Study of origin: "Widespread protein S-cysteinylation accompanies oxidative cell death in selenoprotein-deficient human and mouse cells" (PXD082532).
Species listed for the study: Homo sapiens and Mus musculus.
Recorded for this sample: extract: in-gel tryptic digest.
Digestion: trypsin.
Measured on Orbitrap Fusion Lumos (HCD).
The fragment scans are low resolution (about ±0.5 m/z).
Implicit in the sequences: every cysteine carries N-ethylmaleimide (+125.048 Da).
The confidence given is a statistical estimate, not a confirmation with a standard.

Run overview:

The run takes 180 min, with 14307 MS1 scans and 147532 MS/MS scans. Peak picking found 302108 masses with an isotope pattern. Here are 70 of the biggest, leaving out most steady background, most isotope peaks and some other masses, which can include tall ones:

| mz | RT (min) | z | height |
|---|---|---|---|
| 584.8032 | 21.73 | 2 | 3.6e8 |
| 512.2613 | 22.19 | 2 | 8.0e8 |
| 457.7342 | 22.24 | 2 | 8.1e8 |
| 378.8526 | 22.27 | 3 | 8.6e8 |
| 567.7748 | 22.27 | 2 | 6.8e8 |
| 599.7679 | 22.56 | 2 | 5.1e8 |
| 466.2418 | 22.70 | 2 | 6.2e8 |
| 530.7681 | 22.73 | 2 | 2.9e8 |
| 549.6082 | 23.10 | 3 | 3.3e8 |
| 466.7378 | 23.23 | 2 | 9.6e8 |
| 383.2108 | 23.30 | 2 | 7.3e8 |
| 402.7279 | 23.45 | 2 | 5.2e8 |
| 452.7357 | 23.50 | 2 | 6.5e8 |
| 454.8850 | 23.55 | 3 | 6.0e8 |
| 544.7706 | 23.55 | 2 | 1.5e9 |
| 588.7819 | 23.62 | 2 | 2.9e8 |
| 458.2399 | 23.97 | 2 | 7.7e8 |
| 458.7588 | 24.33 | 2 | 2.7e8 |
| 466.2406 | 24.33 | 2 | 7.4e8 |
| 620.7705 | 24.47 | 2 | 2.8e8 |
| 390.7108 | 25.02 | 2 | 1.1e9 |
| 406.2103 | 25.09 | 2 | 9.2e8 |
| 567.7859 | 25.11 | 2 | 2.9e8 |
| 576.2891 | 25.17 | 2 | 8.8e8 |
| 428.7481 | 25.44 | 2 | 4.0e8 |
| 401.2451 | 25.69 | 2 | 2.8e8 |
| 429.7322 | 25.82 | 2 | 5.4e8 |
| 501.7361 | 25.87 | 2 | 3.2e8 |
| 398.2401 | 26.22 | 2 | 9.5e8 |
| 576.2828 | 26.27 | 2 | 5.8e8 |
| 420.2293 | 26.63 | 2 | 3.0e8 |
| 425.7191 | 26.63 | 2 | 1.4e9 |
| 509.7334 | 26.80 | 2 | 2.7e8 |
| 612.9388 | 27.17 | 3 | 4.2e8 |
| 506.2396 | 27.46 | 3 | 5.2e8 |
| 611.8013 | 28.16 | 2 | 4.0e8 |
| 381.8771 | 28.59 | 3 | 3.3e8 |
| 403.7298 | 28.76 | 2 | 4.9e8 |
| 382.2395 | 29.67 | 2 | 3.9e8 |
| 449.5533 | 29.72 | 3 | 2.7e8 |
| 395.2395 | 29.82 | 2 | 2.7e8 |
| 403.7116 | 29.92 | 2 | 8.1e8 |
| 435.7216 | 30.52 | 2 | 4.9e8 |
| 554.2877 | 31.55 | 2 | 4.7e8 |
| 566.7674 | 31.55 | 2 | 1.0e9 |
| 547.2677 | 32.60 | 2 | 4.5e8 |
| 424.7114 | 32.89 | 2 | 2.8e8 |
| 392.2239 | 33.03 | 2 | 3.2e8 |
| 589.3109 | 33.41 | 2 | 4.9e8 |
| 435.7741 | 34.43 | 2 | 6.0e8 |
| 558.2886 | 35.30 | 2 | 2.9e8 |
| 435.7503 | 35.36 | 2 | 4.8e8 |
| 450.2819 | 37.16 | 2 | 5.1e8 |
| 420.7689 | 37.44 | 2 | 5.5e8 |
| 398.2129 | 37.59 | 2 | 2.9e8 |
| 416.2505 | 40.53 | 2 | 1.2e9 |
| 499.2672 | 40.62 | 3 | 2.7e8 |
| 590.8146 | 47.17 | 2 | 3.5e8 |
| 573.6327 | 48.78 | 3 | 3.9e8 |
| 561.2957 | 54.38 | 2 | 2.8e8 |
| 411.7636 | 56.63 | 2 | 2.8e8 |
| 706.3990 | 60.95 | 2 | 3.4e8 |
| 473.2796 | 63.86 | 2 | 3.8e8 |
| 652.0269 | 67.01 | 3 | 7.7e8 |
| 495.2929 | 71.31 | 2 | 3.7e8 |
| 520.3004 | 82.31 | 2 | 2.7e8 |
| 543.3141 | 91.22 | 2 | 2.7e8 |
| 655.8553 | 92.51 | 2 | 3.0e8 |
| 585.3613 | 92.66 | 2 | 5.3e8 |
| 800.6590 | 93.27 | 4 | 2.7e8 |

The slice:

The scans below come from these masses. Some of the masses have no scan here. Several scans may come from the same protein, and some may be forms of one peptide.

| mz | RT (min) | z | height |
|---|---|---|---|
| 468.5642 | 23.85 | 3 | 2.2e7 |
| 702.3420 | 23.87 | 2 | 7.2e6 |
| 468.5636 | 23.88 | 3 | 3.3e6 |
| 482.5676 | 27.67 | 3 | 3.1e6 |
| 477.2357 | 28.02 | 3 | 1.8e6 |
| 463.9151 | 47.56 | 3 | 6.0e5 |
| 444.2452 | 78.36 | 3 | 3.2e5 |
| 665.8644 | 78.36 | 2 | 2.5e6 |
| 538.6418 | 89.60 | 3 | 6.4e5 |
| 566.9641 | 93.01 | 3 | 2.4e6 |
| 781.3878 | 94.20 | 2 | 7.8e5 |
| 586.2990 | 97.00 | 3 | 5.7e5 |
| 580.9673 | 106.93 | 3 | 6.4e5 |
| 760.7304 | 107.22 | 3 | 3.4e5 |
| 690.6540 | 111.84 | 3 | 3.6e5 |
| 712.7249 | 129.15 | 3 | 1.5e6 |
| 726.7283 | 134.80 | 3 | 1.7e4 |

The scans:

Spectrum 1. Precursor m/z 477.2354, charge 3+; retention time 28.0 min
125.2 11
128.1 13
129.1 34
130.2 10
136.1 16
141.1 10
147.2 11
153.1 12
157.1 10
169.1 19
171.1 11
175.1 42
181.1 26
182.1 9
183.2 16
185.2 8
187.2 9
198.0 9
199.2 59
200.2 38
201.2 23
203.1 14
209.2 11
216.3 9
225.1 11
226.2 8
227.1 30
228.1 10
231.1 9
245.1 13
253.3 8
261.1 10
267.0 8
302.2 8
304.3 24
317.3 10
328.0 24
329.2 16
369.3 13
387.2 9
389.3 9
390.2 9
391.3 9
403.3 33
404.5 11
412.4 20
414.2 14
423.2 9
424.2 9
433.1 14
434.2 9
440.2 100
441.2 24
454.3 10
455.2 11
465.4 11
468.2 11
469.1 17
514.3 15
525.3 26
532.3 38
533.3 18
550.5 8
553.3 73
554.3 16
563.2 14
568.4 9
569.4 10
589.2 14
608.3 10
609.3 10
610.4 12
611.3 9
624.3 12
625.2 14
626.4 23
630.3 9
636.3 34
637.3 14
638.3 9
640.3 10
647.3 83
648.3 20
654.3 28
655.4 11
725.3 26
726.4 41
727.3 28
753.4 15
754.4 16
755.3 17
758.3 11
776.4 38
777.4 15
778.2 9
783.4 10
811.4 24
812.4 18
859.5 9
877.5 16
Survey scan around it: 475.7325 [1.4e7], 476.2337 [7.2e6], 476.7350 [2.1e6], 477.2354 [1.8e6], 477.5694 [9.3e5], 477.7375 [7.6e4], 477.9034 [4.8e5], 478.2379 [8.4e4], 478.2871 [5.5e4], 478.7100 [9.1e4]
Proposed peptides:
1) [+26.0157]-RAGELTEDEVER (75%)
Protein: Small ribosomal subunit protein uS13 (RPS18, P62269, Homo sapiens), if the peptide is right
Marked peaks:
| m/z | ion |
|---|---|
| 175.1 | y1 |
| 403.3 | y3 |
| 532.3 | y4 |
| 647.3 | y5 |
| 776.4 | y6 |
| 877.5 | y7 |
| 624.3 | y11++ |
| 183.2 | b1 |
| 440.2 | b4 |
| 553.3 | b5 |
| 654.3 | b6 |
| 783.4 | b7 |
| 157.1 | y1-H2O |
| 630.3 | y5-NH3 |
| 423.2 | b4-NH3 |
| 636.3 | b6-H2O |
| 514.3 | b9++ or y4-H2O |
| 441.2 | b4 iso1 |
| 554.3 | b5 iso1 |
| 637.3 | b6-H2O iso1 |
| 648.3 | y5 iso1 |
| 655.4 | b6 iso1 |
| 777.4 | y6 iso1 |

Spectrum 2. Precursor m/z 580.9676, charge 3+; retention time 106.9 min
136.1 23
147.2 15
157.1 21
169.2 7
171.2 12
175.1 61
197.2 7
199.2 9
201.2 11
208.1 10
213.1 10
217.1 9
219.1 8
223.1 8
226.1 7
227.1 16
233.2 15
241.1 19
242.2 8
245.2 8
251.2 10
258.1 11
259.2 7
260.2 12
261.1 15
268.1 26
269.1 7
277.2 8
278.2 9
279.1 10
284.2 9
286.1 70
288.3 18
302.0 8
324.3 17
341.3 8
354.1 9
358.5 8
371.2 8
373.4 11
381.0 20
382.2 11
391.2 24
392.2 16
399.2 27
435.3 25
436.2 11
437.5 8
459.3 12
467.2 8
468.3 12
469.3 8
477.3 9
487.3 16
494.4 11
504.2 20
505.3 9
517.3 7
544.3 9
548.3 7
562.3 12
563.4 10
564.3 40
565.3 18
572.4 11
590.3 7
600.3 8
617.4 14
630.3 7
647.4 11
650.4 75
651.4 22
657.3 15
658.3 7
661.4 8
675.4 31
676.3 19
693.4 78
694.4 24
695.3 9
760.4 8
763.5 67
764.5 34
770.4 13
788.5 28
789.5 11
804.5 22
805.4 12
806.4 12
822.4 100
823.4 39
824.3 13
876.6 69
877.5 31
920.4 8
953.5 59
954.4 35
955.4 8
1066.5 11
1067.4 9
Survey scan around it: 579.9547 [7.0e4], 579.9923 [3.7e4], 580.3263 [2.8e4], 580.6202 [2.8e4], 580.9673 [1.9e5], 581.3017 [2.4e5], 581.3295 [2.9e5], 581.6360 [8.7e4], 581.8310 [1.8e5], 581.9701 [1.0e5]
Proposed peptides:
1) [+42.0106]-IKDYLLMEEEFIR (75%)
Protein: 26S proteasome regulatory subunit 4 (PSMC1, P62191, Homo sapiens), if the peptide is right
Marked peaks:
| m/z | ion |
|---|---|
| 175.1 | y1 |
| 288.3 | y2 |
| 435.3 | y3 |
| 564.3 | y4 |
| 693.4 | y5 |
| 822.4 | y6 |
| 953.5 | y7 |
| 477.3 | y7++ |
| 1066.5 | y8 |
| 590.3 | y9++ |
| 284.2 | b2 |
| 399.2 | b3 |
| 562.3 | b4 |
| 675.4 | b5 |
| 788.5 | b6 |
| 157.1 | y1-H2O |
| 544.3 | b4-H2O |
| 371.2 | a3 |
| 647.4 | a5 |
| 136.1 | imm(Y) |
| 565.3 | y4 iso1 |
| 694.4 | y5 iso1 |
| 789.5 | b6 iso1 |
| 823.4 | y6 iso1 |
| 954.4 | y7 iso1 |
| 1067.4 | y8 iso1 |

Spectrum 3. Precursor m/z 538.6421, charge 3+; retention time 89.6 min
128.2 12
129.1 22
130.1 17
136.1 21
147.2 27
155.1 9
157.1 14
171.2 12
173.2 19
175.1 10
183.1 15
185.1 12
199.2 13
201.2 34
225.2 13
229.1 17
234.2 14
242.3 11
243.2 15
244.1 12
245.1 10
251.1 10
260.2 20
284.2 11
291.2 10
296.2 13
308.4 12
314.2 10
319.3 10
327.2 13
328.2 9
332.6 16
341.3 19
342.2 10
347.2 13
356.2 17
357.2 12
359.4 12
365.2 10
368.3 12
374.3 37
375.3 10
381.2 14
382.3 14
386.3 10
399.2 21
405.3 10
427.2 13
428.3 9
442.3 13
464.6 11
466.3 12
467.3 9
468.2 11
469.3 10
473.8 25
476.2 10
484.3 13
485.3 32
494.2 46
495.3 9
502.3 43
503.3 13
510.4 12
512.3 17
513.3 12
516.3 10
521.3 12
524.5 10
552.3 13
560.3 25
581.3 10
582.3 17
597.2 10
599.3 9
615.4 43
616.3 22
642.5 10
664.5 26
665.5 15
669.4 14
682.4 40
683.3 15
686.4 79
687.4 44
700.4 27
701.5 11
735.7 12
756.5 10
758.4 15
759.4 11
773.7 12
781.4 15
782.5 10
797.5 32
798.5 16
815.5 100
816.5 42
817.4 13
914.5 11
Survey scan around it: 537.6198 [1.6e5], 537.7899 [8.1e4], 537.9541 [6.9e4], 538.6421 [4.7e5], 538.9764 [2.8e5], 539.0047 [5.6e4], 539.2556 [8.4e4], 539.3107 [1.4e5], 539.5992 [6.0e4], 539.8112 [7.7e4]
Proposed peptides:
1) [+42.0106]-IKDLSTVEALQNLK (75%)
Protein: Acidic leucine-rich nuclear phosphoprotein 32 family member E (ANP32E, Q9BTT0, Homo sapiens), if the peptide is right
Marked peaks:
| m/z | ion |
|---|---|
| 147.2 | y1 |
| 260.2 | y2 |
| 374.3 | y3 |
| 502.3 | y4 |
| 615.4 | y5 |
| 686.4 | y6 |
| 815.5 | y7 |
| 914.5 | y8 |
| 284.2 | b2 |
| 399.2 | b3 |
| 512.3 | b4 |
| 700.4 | b6 |
| 129.1 | y1-H2O |
| 356.2 | y3-H2O |
| 485.3 | y4-NH3 |
| 381.2 | b3-H2O |
| 494.2 | b4-H2O |
| 582.3 | b5-NH3 |
| 682.4 | b6-H2O |
| 484.3 | y4-H2O or a4 |
| 375.3 | y3 iso1 |
| 503.3 | y4 iso1 |
| 616.3 | y5 iso1 |
| 683.3 | b6-H2O iso1 |
| 687.4 | y6 iso1 |
| 701.5 | b6 iso1 |
| 816.5 | y7 iso1 |

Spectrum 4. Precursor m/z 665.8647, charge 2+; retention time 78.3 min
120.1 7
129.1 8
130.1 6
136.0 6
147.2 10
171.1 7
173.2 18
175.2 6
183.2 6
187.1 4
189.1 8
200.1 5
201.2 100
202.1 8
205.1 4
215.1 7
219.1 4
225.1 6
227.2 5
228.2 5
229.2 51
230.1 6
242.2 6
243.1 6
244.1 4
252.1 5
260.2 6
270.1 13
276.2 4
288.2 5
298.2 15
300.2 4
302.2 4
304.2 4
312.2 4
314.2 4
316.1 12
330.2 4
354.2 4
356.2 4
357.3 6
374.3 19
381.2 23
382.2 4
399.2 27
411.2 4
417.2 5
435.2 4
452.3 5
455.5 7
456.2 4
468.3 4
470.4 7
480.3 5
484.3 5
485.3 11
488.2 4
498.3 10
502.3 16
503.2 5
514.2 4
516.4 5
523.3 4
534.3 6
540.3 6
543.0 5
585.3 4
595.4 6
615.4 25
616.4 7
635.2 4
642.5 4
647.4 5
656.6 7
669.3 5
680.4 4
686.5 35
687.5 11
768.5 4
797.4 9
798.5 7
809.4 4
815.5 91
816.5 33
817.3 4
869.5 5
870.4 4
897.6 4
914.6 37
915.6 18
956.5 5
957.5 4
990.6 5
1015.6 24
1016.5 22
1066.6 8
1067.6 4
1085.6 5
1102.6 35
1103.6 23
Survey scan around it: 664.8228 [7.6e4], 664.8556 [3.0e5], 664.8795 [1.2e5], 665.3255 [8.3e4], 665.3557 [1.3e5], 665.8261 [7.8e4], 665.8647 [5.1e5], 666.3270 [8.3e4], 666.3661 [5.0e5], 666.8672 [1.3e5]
Proposed peptides:
1) DLSTVEALQNLK (99%)
Protein: Acidic leucine-rich nuclear phosphoprotein 32 family member E (ANP32E, Q9BTT0, Homo sapiens)
Marked peaks:
| m/z | ion |
|---|---|
| 147.2 | y1 |
| 260.2 | y2 |
| 374.3 | y3 |
| 502.3 | y4 |
| 615.4 | y5 |
| 686.5 | y6 |
| 815.5 | y7 |
| 914.6 | y8 |
| 1015.6 | y9 |
| 1102.6 | y10 |
| 229.2 | b2 |
| 316.1 | b3 |
| 417.2 | b4 |
| 516.4 | b5 |
| 129.1 | y1-H2O |
| 242.2 | y2-H2O |
| 356.2 | y3-H2O |
| 357.3 | y3-NH3 |
| 484.3 | y4-H2O |
| 485.3 | y4-NH3 |
| 797.4 | y7-H2O |
| 1085.6 | y10-NH3 |
| 298.2 | b3-H2O |
| 399.2 | b4-H2O |
| 498.3 | b5-H2O |
| 201.2 | a2 |
| 288.2 | a3 |
| 488.2 | a5 |
| 503.2 | y4 iso1 |
| 616.4 | y5 iso1 |
| 687.5 | y6 iso1 |
| 816.5 | y7 iso1 |
| 915.6 | y8 iso1 |
| 1103.6 | y10 iso1 |

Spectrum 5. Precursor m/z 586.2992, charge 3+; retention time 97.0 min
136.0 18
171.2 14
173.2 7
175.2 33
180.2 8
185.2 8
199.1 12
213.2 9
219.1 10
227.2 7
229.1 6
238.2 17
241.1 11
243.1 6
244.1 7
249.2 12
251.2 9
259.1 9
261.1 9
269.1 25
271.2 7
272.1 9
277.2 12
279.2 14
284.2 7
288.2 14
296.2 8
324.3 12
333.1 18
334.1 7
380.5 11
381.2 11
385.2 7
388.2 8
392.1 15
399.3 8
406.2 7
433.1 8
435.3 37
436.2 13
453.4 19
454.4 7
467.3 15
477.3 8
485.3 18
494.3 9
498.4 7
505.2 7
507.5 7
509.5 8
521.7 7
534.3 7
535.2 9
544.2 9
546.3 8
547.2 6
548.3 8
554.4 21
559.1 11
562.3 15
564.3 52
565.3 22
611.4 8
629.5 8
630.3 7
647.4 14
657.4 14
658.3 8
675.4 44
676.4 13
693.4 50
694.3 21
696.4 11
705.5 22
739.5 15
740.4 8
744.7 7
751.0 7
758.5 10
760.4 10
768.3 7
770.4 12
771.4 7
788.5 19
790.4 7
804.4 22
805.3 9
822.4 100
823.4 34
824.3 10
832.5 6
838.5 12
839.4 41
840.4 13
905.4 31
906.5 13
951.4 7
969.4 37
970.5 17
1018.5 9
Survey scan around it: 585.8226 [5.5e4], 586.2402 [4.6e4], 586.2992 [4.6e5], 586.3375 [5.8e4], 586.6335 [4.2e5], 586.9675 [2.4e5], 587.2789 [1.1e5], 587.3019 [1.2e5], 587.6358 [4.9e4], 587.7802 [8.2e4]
Proposed peptides:
1) [+42.0106]-IKDYLLM[+15.9949]EEEFIR (65%)
2) IK[+42.0106]DYLLM[+15.9949]EEEFIR (5%)
Protein: 26S proteasome regulatory subunit 4 (PSMC1, P62191, Homo sapiens), if the peptide is right
Marked peaks under the best match:
| m/z | ion |
|---|---|
| 175.2 | y1 |
| 288.2 | y2 |
| 435.3 | y3 |
| 564.3 | y4 |
| 693.4 | y5 |
| 822.4 | y6 |
| 969.4 | y7 |
| 485.3 | y7++ |
| 284.2 | b2 |
| 399.3 | b3 |
| 562.3 | b4 |
| 675.4 | b5 |
| 788.5 | b6 |
| 271.2 | y2-NH3 |
| 546.3 | y4-H2O |
| 951.4 | y7-H2O |
| 381.2 | b3-H2O |
| 544.2 | b4-H2O |
| 657.4 | b5-H2O |
| 647.4 | a5 |
| 136.0 | imm(Y) |
| 436.2 | y3 iso1 |
| 565.3 | y4 iso1 |
| 694.3 | y5 iso1 |
| 823.4 | y6 iso1 |
| 970.5 | y7 iso1 |

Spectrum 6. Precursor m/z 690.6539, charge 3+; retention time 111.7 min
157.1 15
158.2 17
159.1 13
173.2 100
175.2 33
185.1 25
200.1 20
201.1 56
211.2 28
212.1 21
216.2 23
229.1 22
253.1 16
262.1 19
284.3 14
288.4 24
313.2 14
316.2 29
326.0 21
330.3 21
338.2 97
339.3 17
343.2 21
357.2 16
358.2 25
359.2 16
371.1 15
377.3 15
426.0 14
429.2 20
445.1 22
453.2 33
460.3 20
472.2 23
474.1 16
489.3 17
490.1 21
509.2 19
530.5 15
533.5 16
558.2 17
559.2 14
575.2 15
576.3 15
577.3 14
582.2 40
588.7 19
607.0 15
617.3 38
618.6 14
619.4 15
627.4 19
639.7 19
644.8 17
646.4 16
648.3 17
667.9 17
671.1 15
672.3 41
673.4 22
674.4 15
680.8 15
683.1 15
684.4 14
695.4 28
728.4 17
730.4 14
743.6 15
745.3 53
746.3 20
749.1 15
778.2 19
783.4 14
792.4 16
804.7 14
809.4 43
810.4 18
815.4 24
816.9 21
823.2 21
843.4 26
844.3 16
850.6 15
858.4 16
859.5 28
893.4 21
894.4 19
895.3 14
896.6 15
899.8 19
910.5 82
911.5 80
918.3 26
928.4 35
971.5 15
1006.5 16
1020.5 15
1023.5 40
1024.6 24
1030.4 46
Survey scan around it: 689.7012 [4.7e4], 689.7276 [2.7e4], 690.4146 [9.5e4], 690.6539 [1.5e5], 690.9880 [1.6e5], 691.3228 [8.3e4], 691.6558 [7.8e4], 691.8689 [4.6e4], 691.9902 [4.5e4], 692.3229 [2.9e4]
Proposed peptides:
1) SLDLFNCEITNLEDYR (99%)
Protein: Acidic leucine-rich nuclear phosphoprotein 32 family member E (ANP32E, Q9BTT0, Homo sapiens)
Marked peaks:
| m/z | ion |
|---|---|
| 175.2 | y1 |
| 338.2 | y2 |
| 453.2 | y3 |
| 582.2 | y4 |
| 695.4 | y5 |
| 809.4 | y6 |
| 910.5 | y7 |
| 1023.5 | y8 |
| 201.1 | b2 |
| 316.2 | b3 |
| 429.2 | b4 |
| 576.3 | b5 |
| 745.3 | b12++ |
| 157.1 | y1-H2O |
| 792.4 | y6-NH3 |
| 893.4 | y7-NH3 |
| 173.2 | a2 |
| 810.4 | y6 iso1 |
| 1024.6 | y8 iso1 |

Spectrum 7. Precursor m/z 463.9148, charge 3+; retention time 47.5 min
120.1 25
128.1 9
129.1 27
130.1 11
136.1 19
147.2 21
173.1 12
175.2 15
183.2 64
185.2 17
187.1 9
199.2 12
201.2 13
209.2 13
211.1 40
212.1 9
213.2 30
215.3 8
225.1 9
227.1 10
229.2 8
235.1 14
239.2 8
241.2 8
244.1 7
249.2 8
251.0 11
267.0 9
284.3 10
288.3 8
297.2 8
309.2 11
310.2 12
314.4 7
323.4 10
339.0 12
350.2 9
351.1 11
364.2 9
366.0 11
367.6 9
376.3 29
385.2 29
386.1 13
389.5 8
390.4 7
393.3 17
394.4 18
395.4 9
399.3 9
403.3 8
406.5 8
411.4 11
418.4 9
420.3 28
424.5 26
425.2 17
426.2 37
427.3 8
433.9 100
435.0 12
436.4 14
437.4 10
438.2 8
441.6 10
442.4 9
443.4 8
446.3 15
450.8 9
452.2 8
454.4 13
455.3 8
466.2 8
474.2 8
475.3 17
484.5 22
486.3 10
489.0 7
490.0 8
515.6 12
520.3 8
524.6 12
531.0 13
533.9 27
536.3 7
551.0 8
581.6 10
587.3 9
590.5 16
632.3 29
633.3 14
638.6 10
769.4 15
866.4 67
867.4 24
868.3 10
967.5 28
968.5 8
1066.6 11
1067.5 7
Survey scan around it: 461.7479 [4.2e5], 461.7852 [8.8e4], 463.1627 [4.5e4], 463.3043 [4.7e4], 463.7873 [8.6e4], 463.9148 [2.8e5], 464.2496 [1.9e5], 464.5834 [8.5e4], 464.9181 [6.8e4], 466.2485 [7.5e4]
Proposed peptides:
1) LPLVTPHTQCR (99%)
Protein: 26S proteasome regulatory subunit 4 (PSMC1, P62191, Homo sapiens)
Marked peaks:
| m/z | ion |
|---|---|
| 175.2 | y1 |
| 403.3 | y2 |
| 632.3 | y4 |
| 769.4 | y5 |
| 866.4 | y6 |
| 433.9 | y6++ |
| 967.5 | y7 |
| 484.5 | y7++ |
| 1066.6 | y8 |
| 533.9 | y8++ |
| 590.5 | y9++ |
| 426.2 | y10+++ |
| 211.1 | b2 |
| 183.2 | a2 |
| 385.2 | y5++ or y2-H2O |
| 633.3 | y4 iso1 |
| 867.4 | y6 iso1 |
| 968.5 | y7 iso1 |
| 1067.5 | y8 iso1 |

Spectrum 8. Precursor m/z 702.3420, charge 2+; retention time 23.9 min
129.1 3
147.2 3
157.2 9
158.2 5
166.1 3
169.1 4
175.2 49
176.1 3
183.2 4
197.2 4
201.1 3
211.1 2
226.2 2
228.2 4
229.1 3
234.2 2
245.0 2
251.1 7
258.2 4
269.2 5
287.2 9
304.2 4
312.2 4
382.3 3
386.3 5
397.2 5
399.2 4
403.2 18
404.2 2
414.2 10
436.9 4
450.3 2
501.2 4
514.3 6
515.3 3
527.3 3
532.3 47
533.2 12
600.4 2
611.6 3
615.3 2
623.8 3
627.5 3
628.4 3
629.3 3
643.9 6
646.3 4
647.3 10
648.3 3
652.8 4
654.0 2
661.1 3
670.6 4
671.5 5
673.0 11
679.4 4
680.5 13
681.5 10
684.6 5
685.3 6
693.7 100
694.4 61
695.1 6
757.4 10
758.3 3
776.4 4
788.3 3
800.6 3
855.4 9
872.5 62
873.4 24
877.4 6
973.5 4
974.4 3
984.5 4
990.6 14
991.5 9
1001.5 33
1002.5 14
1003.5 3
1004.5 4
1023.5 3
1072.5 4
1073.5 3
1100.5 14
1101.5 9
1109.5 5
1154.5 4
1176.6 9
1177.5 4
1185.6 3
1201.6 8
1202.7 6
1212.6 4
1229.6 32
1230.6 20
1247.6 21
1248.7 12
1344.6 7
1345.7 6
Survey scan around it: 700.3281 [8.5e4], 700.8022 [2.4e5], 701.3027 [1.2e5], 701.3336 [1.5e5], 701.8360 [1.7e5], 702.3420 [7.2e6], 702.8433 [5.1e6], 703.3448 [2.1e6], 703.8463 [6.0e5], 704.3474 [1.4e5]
Proposed peptides:
1) RAGELTEDEVER (99%)
Protein: Small ribosomal subunit protein uS13 (RPS18, P62269, Homo sapiens)
Marked peaks:
| m/z | ion |
|---|---|
| 175.2 | y1 |
| 304.2 | y2 |
| 403.2 | y3 |
| 532.3 | y4 |
| 647.3 | y5 |
| 776.4 | y6 |
| 877.4 | y7 |
| 990.6 | y8 |
| 1176.6 | y10 |
| 1247.6 | y11 |
| 228.2 | b2 |
| 414.2 | b4 |
| 527.3 | b5 |
| 757.4 | b7 |
| 872.5 | b8 |
| 1001.5 | b9 |
| 1100.5 | b10 |
| 1229.6 | b11 |
| 157.2 | y1-H2O |
| 287.2 | y2-NH3 |
| 514.3 | y4-H2O |
| 629.3 | y5-H2O |
| 211.1 | b2-NH3 |
| 397.2 | b4-NH3 |
| 855.4 | b8-NH3 |
| 984.5 | b9-NH3 |
| 1212.6 | b11-NH3 |
| 129.1 | a1 |
| 1072.5 | a10 |
| 1201.6 | a11 |
| 693.7 | prec-H2O++ |
| 404.2 | y3 iso1 |
| 533.2 | y4 iso1 |
| 648.3 | y5 iso1 |
| 873.4 | b8 iso1 |
| 991.5 | y8 iso1 |
| 1002.5 | b9 iso1 |
| 1177.5 | y10 iso1 |
| 1248.7 | y11 iso1 |

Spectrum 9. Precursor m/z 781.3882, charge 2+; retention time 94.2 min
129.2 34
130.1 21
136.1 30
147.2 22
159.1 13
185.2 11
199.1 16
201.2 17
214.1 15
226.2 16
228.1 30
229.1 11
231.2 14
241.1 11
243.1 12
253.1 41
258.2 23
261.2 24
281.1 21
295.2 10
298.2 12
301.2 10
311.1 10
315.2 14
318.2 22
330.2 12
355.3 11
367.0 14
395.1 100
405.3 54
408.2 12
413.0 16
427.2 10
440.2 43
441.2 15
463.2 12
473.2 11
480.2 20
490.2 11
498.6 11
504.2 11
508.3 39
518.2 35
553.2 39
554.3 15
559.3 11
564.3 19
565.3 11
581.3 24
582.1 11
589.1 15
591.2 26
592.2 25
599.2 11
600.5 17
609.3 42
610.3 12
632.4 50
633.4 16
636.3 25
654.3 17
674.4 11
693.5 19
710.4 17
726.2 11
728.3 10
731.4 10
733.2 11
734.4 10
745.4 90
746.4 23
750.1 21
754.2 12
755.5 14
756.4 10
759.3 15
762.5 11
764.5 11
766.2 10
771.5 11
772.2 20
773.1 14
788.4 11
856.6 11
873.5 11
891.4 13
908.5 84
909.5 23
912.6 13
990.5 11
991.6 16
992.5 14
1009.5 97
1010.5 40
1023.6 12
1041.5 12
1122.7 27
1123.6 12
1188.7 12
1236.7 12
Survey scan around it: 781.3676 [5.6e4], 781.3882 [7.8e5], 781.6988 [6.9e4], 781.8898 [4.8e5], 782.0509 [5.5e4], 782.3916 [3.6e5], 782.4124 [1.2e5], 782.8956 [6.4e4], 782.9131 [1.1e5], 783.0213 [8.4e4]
Proposed peptides:
1) CPNLTYLNLSGNK (99%)
Protein: Acidic leucine-rich nuclear phosphoprotein 32 family member E (ANP32E, Q9BTT0, Homo sapiens)
Marked peaks:
| m/z | ion |
|---|---|
| 147.2 | y1 |
| 261.2 | y2 |
| 318.2 | y3 |
| 405.3 | y4 |
| 518.2 | y5 |
| 632.4 | y6 |
| 745.4 | y7 |
| 908.5 | y8 |
| 1009.5 | y9 |
| 1122.7 | y10 |
| 1236.7 | y11 |
| 440.2 | b3 |
| 553.2 | b4 |
| 654.3 | b5 |
| 129.2 | y1-H2O |
| 243.1 | y2-H2O |
| 301.2 | y3-NH3 |
| 891.4 | y8-NH3 |
| 636.3 | b5-H2O |
| 298.2 | a2 |
| 136.1 | imm(Y) |
| 441.2 | b3 iso1 |
| 554.3 | b4 iso1 |
| 633.4 | y6 iso1 |
| 746.4 | y7 iso1 |
| 909.5 | y8 iso1 |
| 1010.5 | y9 iso1 |
| 1123.6 | y10 iso1 |

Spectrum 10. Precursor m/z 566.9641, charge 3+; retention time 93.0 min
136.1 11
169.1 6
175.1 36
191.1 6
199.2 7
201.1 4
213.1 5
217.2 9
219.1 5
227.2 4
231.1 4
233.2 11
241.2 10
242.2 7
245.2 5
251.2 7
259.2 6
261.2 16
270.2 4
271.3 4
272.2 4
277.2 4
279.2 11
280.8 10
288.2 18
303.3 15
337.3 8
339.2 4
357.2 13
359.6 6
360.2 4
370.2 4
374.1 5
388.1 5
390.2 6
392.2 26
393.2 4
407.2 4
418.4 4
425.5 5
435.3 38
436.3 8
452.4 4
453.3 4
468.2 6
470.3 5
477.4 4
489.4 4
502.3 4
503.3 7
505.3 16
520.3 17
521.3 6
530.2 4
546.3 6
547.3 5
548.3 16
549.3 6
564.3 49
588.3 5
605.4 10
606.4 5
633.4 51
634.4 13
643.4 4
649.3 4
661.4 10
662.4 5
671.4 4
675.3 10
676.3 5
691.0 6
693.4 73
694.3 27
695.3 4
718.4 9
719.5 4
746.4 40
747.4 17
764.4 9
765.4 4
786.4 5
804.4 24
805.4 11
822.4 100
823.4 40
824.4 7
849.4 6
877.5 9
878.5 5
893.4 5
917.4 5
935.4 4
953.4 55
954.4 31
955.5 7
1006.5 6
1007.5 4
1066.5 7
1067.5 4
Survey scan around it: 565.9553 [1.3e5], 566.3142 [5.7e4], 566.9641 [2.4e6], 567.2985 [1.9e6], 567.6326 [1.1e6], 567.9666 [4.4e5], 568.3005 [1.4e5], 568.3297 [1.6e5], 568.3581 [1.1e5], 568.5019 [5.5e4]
Proposed peptides:
1) IKDYLLMEEEFIR (99%)
Protein: 26S proteasome regulatory subunit 4 (PSMC1, P62191, Homo sapiens)
Marked peaks:
| m/z | ion |
|---|---|
| 175.1 | y1 |
| 288.2 | y2 |
| 435.3 | y3 |
| 564.3 | y4 |
| 693.4 | y5 |
| 822.4 | y6 |
| 953.4 | y7 |
| 477.4 | y7++ |
| 1066.5 | y8 |
| 357.2 | b3 |
| 520.3 | b4 |
| 633.4 | b5 |
| 746.4 | b6 |
| 877.5 | b7 |
| 1006.5 | b8 |
| 270.2 | y2-H2O |
| 546.3 | y4-H2O |
| 675.3 | y5-H2O |
| 804.4 | y6-H2O |
| 502.3 | b4-H2O |
| 503.3 | b4-NH3 |
| 605.4 | a5 |
| 136.1 | imm(Y) |
| 436.3 | y3 iso1 |
| 521.3 | b4 iso1 |
| 634.4 | b5 iso1 |
| 694.3 | y5 iso1 |
| 747.4 | b6 iso1 |
| 805.4 | y6-H2O iso1 |
| 823.4 | y6 iso1 |
| 878.5 | b7 iso1 |
| 954.4 | y7 iso1 |
| 1007.5 | b8 iso1 |
| 1067.5 | y8 iso1 |

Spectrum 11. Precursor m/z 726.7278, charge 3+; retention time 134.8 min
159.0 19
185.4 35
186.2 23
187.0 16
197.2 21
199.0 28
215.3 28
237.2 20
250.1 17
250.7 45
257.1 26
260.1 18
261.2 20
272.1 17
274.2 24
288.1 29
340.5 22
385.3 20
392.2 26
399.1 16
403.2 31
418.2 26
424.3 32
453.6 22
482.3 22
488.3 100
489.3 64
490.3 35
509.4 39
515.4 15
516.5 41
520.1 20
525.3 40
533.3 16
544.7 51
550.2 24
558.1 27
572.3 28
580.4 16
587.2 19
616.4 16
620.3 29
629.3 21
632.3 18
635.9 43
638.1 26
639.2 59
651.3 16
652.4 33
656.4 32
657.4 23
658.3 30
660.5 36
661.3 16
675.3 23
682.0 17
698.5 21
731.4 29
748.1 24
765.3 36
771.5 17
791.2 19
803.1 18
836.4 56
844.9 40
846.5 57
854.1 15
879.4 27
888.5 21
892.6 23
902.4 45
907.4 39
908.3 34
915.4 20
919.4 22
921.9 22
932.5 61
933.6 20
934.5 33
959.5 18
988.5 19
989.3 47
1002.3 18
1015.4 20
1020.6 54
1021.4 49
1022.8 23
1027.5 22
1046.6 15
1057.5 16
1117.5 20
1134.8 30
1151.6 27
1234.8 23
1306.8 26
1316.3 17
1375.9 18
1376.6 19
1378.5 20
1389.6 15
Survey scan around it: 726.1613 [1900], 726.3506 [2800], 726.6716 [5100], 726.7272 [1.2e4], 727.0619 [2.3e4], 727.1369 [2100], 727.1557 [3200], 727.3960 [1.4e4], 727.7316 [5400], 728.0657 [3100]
Proposed peptides:
1) [+42.0106]-VDQGTLFELILAANYLDIK (75%)
Protein: S-phase kinase-associated protein 1 (SKP1, P63208, Homo sapiens), if the peptide is right
Marked peaks:
| m/z | ion |
|---|---|
| 260.1 | y2 |
| 488.3 | y4 |
| 651.3 | y5 |
| 765.3 | y6 |
| 836.4 | y7 |
| 907.4 | y8 |
| 1020.6 | y9 |
| 257.1 | b2 |
| 385.3 | b3 |
| 656.4 | b6 |
| 932.5 | b8 |
| 902.4 | b16++ |
| 915.4 | b8-NH3 |
| 1027.5 | b9-H2O |
| 698.5 | b13-H2O++ |
| 933.6 | b8 iso1 |

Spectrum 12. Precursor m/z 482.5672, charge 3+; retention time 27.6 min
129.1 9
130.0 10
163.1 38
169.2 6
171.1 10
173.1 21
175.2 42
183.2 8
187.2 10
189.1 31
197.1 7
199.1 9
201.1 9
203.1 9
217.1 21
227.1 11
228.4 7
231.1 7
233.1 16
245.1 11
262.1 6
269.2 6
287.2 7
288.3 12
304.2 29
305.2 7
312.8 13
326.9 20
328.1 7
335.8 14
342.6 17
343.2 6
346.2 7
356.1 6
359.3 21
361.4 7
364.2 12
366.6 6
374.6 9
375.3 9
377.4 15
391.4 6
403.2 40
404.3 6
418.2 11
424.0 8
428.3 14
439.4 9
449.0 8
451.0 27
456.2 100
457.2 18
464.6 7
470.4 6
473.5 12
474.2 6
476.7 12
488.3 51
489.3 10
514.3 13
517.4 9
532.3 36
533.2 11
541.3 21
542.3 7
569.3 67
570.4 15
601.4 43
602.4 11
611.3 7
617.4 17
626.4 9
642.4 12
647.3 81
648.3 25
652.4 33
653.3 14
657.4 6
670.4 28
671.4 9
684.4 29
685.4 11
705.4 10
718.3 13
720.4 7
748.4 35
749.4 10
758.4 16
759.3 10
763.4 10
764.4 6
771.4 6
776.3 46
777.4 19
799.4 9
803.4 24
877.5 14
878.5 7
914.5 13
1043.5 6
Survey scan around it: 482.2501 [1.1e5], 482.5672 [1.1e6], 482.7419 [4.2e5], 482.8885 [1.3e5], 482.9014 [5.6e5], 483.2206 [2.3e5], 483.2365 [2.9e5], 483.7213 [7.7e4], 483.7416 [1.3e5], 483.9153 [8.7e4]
Against scan 8, the neutral mass is about 42.01 Da heavier. Shared peaks include that scan's y1, y2, y3, y4, y5, y6 and y7. Shifted by that mass: scan 8's b4 to 456.2, b5 to 569.3, b7 to 799.4, b8 to 914.5, b9 to 1043.5.
Proposed peptides:
1) [+42.0106]-RAGELTEDEVER (75%)
Protein: Small ribosomal subunit protein uS13 (RPS18, P62269, Homo sapiens), if the peptide is right
Marked peaks:
| m/z | ion |
|---|---|
| 175.2 | y1 |
| 304.2 | y2 |
| 403.2 | y3 |
| 532.3 | y4 |
| 647.3 | y5 |
| 776.3 | y6 |
| 877.5 | y7 |
| 439.4 | y7++ |
| 199.1 | b1 |
| 456.2 | b4 |
| 569.3 | b5 |
| 670.4 | b6 |
| 335.8 | b6++ |
| 799.4 | b7 |
| 914.5 | b8 |
| 1043.5 | b9 |
| 287.2 | y2-NH3 |
| 514.3 | y4-H2O |
| 652.4 | b6-H2O |
| 391.4 | b7-H2O++ |
| 171.1 | a1 |
| 428.3 | a4 |
| 541.3 | a5 |
| 476.7 | prec-H2O+++ |
| 404.3 | y3 iso1 |
| 457.2 | b4 iso1 |
| 533.2 | y4 iso1 |
| 570.4 | b5 iso1 |
| 648.3 | y5 iso1 |
| 653.3 | b6-H2O iso1 |
| 671.4 | b6 iso1 |
| 777.4 | y6 iso1 |
| 878.5 | y7 iso1 |

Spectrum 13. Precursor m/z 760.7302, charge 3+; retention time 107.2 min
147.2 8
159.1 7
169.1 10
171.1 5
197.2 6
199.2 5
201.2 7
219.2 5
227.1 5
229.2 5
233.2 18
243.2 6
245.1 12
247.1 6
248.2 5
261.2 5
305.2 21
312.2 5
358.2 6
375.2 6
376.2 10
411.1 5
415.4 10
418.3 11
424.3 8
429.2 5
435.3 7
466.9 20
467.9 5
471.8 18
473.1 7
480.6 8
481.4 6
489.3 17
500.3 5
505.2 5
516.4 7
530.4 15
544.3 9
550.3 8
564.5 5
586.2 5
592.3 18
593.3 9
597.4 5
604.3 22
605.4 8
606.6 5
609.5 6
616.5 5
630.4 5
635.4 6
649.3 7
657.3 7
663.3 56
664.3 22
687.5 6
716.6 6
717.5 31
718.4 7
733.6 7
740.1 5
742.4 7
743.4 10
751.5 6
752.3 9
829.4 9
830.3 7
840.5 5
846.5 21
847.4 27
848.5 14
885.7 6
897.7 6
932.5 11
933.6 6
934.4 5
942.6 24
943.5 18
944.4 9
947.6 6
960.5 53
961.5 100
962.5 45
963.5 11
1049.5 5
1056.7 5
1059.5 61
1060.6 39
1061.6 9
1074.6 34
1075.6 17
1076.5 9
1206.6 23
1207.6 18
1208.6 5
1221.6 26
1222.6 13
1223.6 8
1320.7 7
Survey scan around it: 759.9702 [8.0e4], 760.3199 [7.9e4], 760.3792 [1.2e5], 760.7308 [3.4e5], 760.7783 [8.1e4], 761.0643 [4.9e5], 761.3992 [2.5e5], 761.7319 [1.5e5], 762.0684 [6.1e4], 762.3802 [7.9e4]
Proposed peptides:
1) [+26.0157]-VAEEHAPSIVFIDEIDAIGTK (70%)
Protein: 26S proteasome regulatory subunit 4 (PSMC1, P62191, Homo sapiens), if the peptide is right
Marked peaks:
| m/z | ion |
|---|---|
| 147.2 | y1 |
| 305.2 | y3 |
| 418.3 | y4 |
| 489.3 | y5 |
| 245.1 | y5++ |
| 604.3 | y6 |
| 717.5 | y7 |
| 846.5 | y8 |
| 961.5 | y9 |
| 1074.6 | y10 |
| 1221.6 | y11 |
| 1320.7 | y12 |
| 197.2 | b2 |
| 592.3 | b5 |
| 663.3 | b6 |
| 847.4 | b8 |
| 960.5 | b9 |
| 1059.5 | b10 |
| 530.4 | b10++ |
| 1206.6 | b11 |
| 742.4 | b7-H2O |
| 942.6 | b9-H2O |
| 169.1 | a2 |
| 635.4 | a6 |
| 829.4 | b8-H2O or y8-NH3 |
| 593.3 | b5 iso1 |
| 605.4 | y6 iso1 |
| 664.3 | b6 iso1 |
| 718.4 | y7 iso1 |
| 848.5 | b8 iso1 |
| 962.5 | y9 iso1 |
| 1060.6 | b10 iso1 |
| 1075.6 | y10 iso1 |
| 1207.6 | b11 iso1 |
| 1222.6 | y11 iso1 |

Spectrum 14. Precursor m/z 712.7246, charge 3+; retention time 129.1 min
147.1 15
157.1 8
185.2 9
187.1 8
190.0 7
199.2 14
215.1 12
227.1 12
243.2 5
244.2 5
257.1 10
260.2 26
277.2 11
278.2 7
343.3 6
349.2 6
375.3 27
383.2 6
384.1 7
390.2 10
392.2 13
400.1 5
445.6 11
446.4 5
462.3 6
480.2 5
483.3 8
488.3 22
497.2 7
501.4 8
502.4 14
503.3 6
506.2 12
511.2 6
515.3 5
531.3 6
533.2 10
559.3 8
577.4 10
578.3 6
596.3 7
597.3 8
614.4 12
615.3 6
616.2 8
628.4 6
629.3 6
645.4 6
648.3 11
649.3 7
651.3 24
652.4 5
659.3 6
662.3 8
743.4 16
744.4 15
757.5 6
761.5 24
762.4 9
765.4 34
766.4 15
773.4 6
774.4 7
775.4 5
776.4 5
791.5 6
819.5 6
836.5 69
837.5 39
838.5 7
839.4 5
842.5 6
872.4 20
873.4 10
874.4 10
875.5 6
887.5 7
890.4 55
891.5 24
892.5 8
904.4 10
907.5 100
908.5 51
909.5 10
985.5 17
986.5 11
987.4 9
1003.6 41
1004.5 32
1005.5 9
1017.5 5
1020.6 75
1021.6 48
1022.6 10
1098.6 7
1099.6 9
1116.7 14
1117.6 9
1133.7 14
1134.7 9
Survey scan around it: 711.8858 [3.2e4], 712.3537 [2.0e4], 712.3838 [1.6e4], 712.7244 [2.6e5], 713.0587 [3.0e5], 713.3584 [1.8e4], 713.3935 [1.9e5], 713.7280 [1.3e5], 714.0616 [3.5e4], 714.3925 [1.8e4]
Proposed peptides:
1) VDQGTLFELILAANYLDIK (99%)
Protein: S-phase kinase-associated protein 1 (SKP1, P63208, Homo sapiens)
Marked peaks:
| m/z | ion |
|---|---|
| 147.1 | y1 |
| 260.2 | y2 |
| 375.3 | y3 |
| 488.3 | y4 |
| 765.4 | y6 |
| 836.5 | y7 |
| 907.5 | y8 |
| 1020.6 | y9 |
| 1133.7 | y10 |
| 215.1 | b2 |
| 343.3 | b3 |
| 501.4 | b5 |
| 614.4 | b6 |
| 761.5 | b7 |
| 890.4 | b8 |
| 1003.6 | b9 |
| 1116.7 | b10 |
| 243.2 | y2-NH3 |
| 819.5 | y7-NH3 |
| 483.3 | b5-H2O |
| 596.3 | b6-H2O |
| 597.3 | b6-NH3 |
| 985.5 | b9-H2O |
| 1098.6 | b10-H2O |
| 1099.6 | b10-NH3 |
| 187.1 | a2 |
| 651.3 | y5 or b12++ |
| 743.4 | b7-H2O or b14++ |
| 872.4 | b8-H2O or b16-H2O++ |
| 615.3 | b6 iso1 |
| 762.4 | b7 iso1 |
| 766.4 | y6 iso1 |
| 837.5 | y7 iso1 |
| 891.5 | b8 iso1 |
| 908.5 | y8 iso1 |
| 986.5 | b9-H2O iso1 |
| 1004.5 | b9 iso1 |
| 1021.6 | y9 iso1 |
| 1117.6 | b10 iso1 |
| 1134.7 | y10 iso1 |

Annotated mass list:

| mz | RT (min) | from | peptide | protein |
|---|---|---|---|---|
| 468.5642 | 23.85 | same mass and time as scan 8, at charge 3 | RAGELTEDEVER | RPS18 |
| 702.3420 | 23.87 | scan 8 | RAGELTEDEVER | RPS18 |
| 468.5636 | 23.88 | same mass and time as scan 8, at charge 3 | RAGELTEDEVER | RPS18 |
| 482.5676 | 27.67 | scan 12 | [+42.0106]-RAGELTEDEVER (uncertain) | RPS18, if the peptide is right |
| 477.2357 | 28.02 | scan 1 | [+26.0157]-RAGELTEDEVER (uncertain) | RPS18, if the peptide is right |
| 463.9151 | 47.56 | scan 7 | LPLVTPHTQCR | PSMC1 |
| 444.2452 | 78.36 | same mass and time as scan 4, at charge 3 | DLSTVEALQNLK | ANP32E |
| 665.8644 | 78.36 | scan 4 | DLSTVEALQNLK | ANP32E |
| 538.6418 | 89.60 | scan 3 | [+42.0106]-IKDLSTVEALQNLK (uncertain) | ANP32E, if the peptide is right |
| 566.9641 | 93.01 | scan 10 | IKDYLLMEEEFIR | PSMC1 |
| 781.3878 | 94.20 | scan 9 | CPNLTYLNLSGNK | ANP32E |
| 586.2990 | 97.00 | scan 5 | [+42.0106]-IKDYLLM[+15.9949]EEEFIR (uncertain) | PSMC1, if the peptide is right |
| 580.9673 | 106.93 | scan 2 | [+42.0106]-IKDYLLMEEEFIR (uncertain) | PSMC1, if the peptide is right |
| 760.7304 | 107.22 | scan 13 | [+26.0157]-VAEEHAPSIVFIDEIDAIGTK (uncertain) | PSMC1, if the peptide is right |
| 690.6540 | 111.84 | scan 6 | SLDLFNCEITNLEDYR | ANP32E |
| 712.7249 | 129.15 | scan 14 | VDQGTLFELILAANYLDIK | SKP1 |
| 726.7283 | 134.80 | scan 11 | [+42.0106]-VDQGTLFELILAANYLDIK (uncertain) | SKP1, if the peptide is right |

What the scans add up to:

- Scans 4, 6 and 9: 3 peptides of Acidic leucine-rich nuclear phosphoprotein 32 family member E (ANP32E, Q9BTT0, Homo sapiens). These scans cover residues 87-99, 102-113 and 117-132 of its 268 residues. Scan 3 may belong here too.
- Scans 7 and 10: 2 peptides of 26S proteasome regulatory subunit 4 (PSMC1, P62191, Homo sapiens). These scans cover residues 49-59 and 68-80 of its 440 residues. Scans 2, 5 and 13 may belong here too.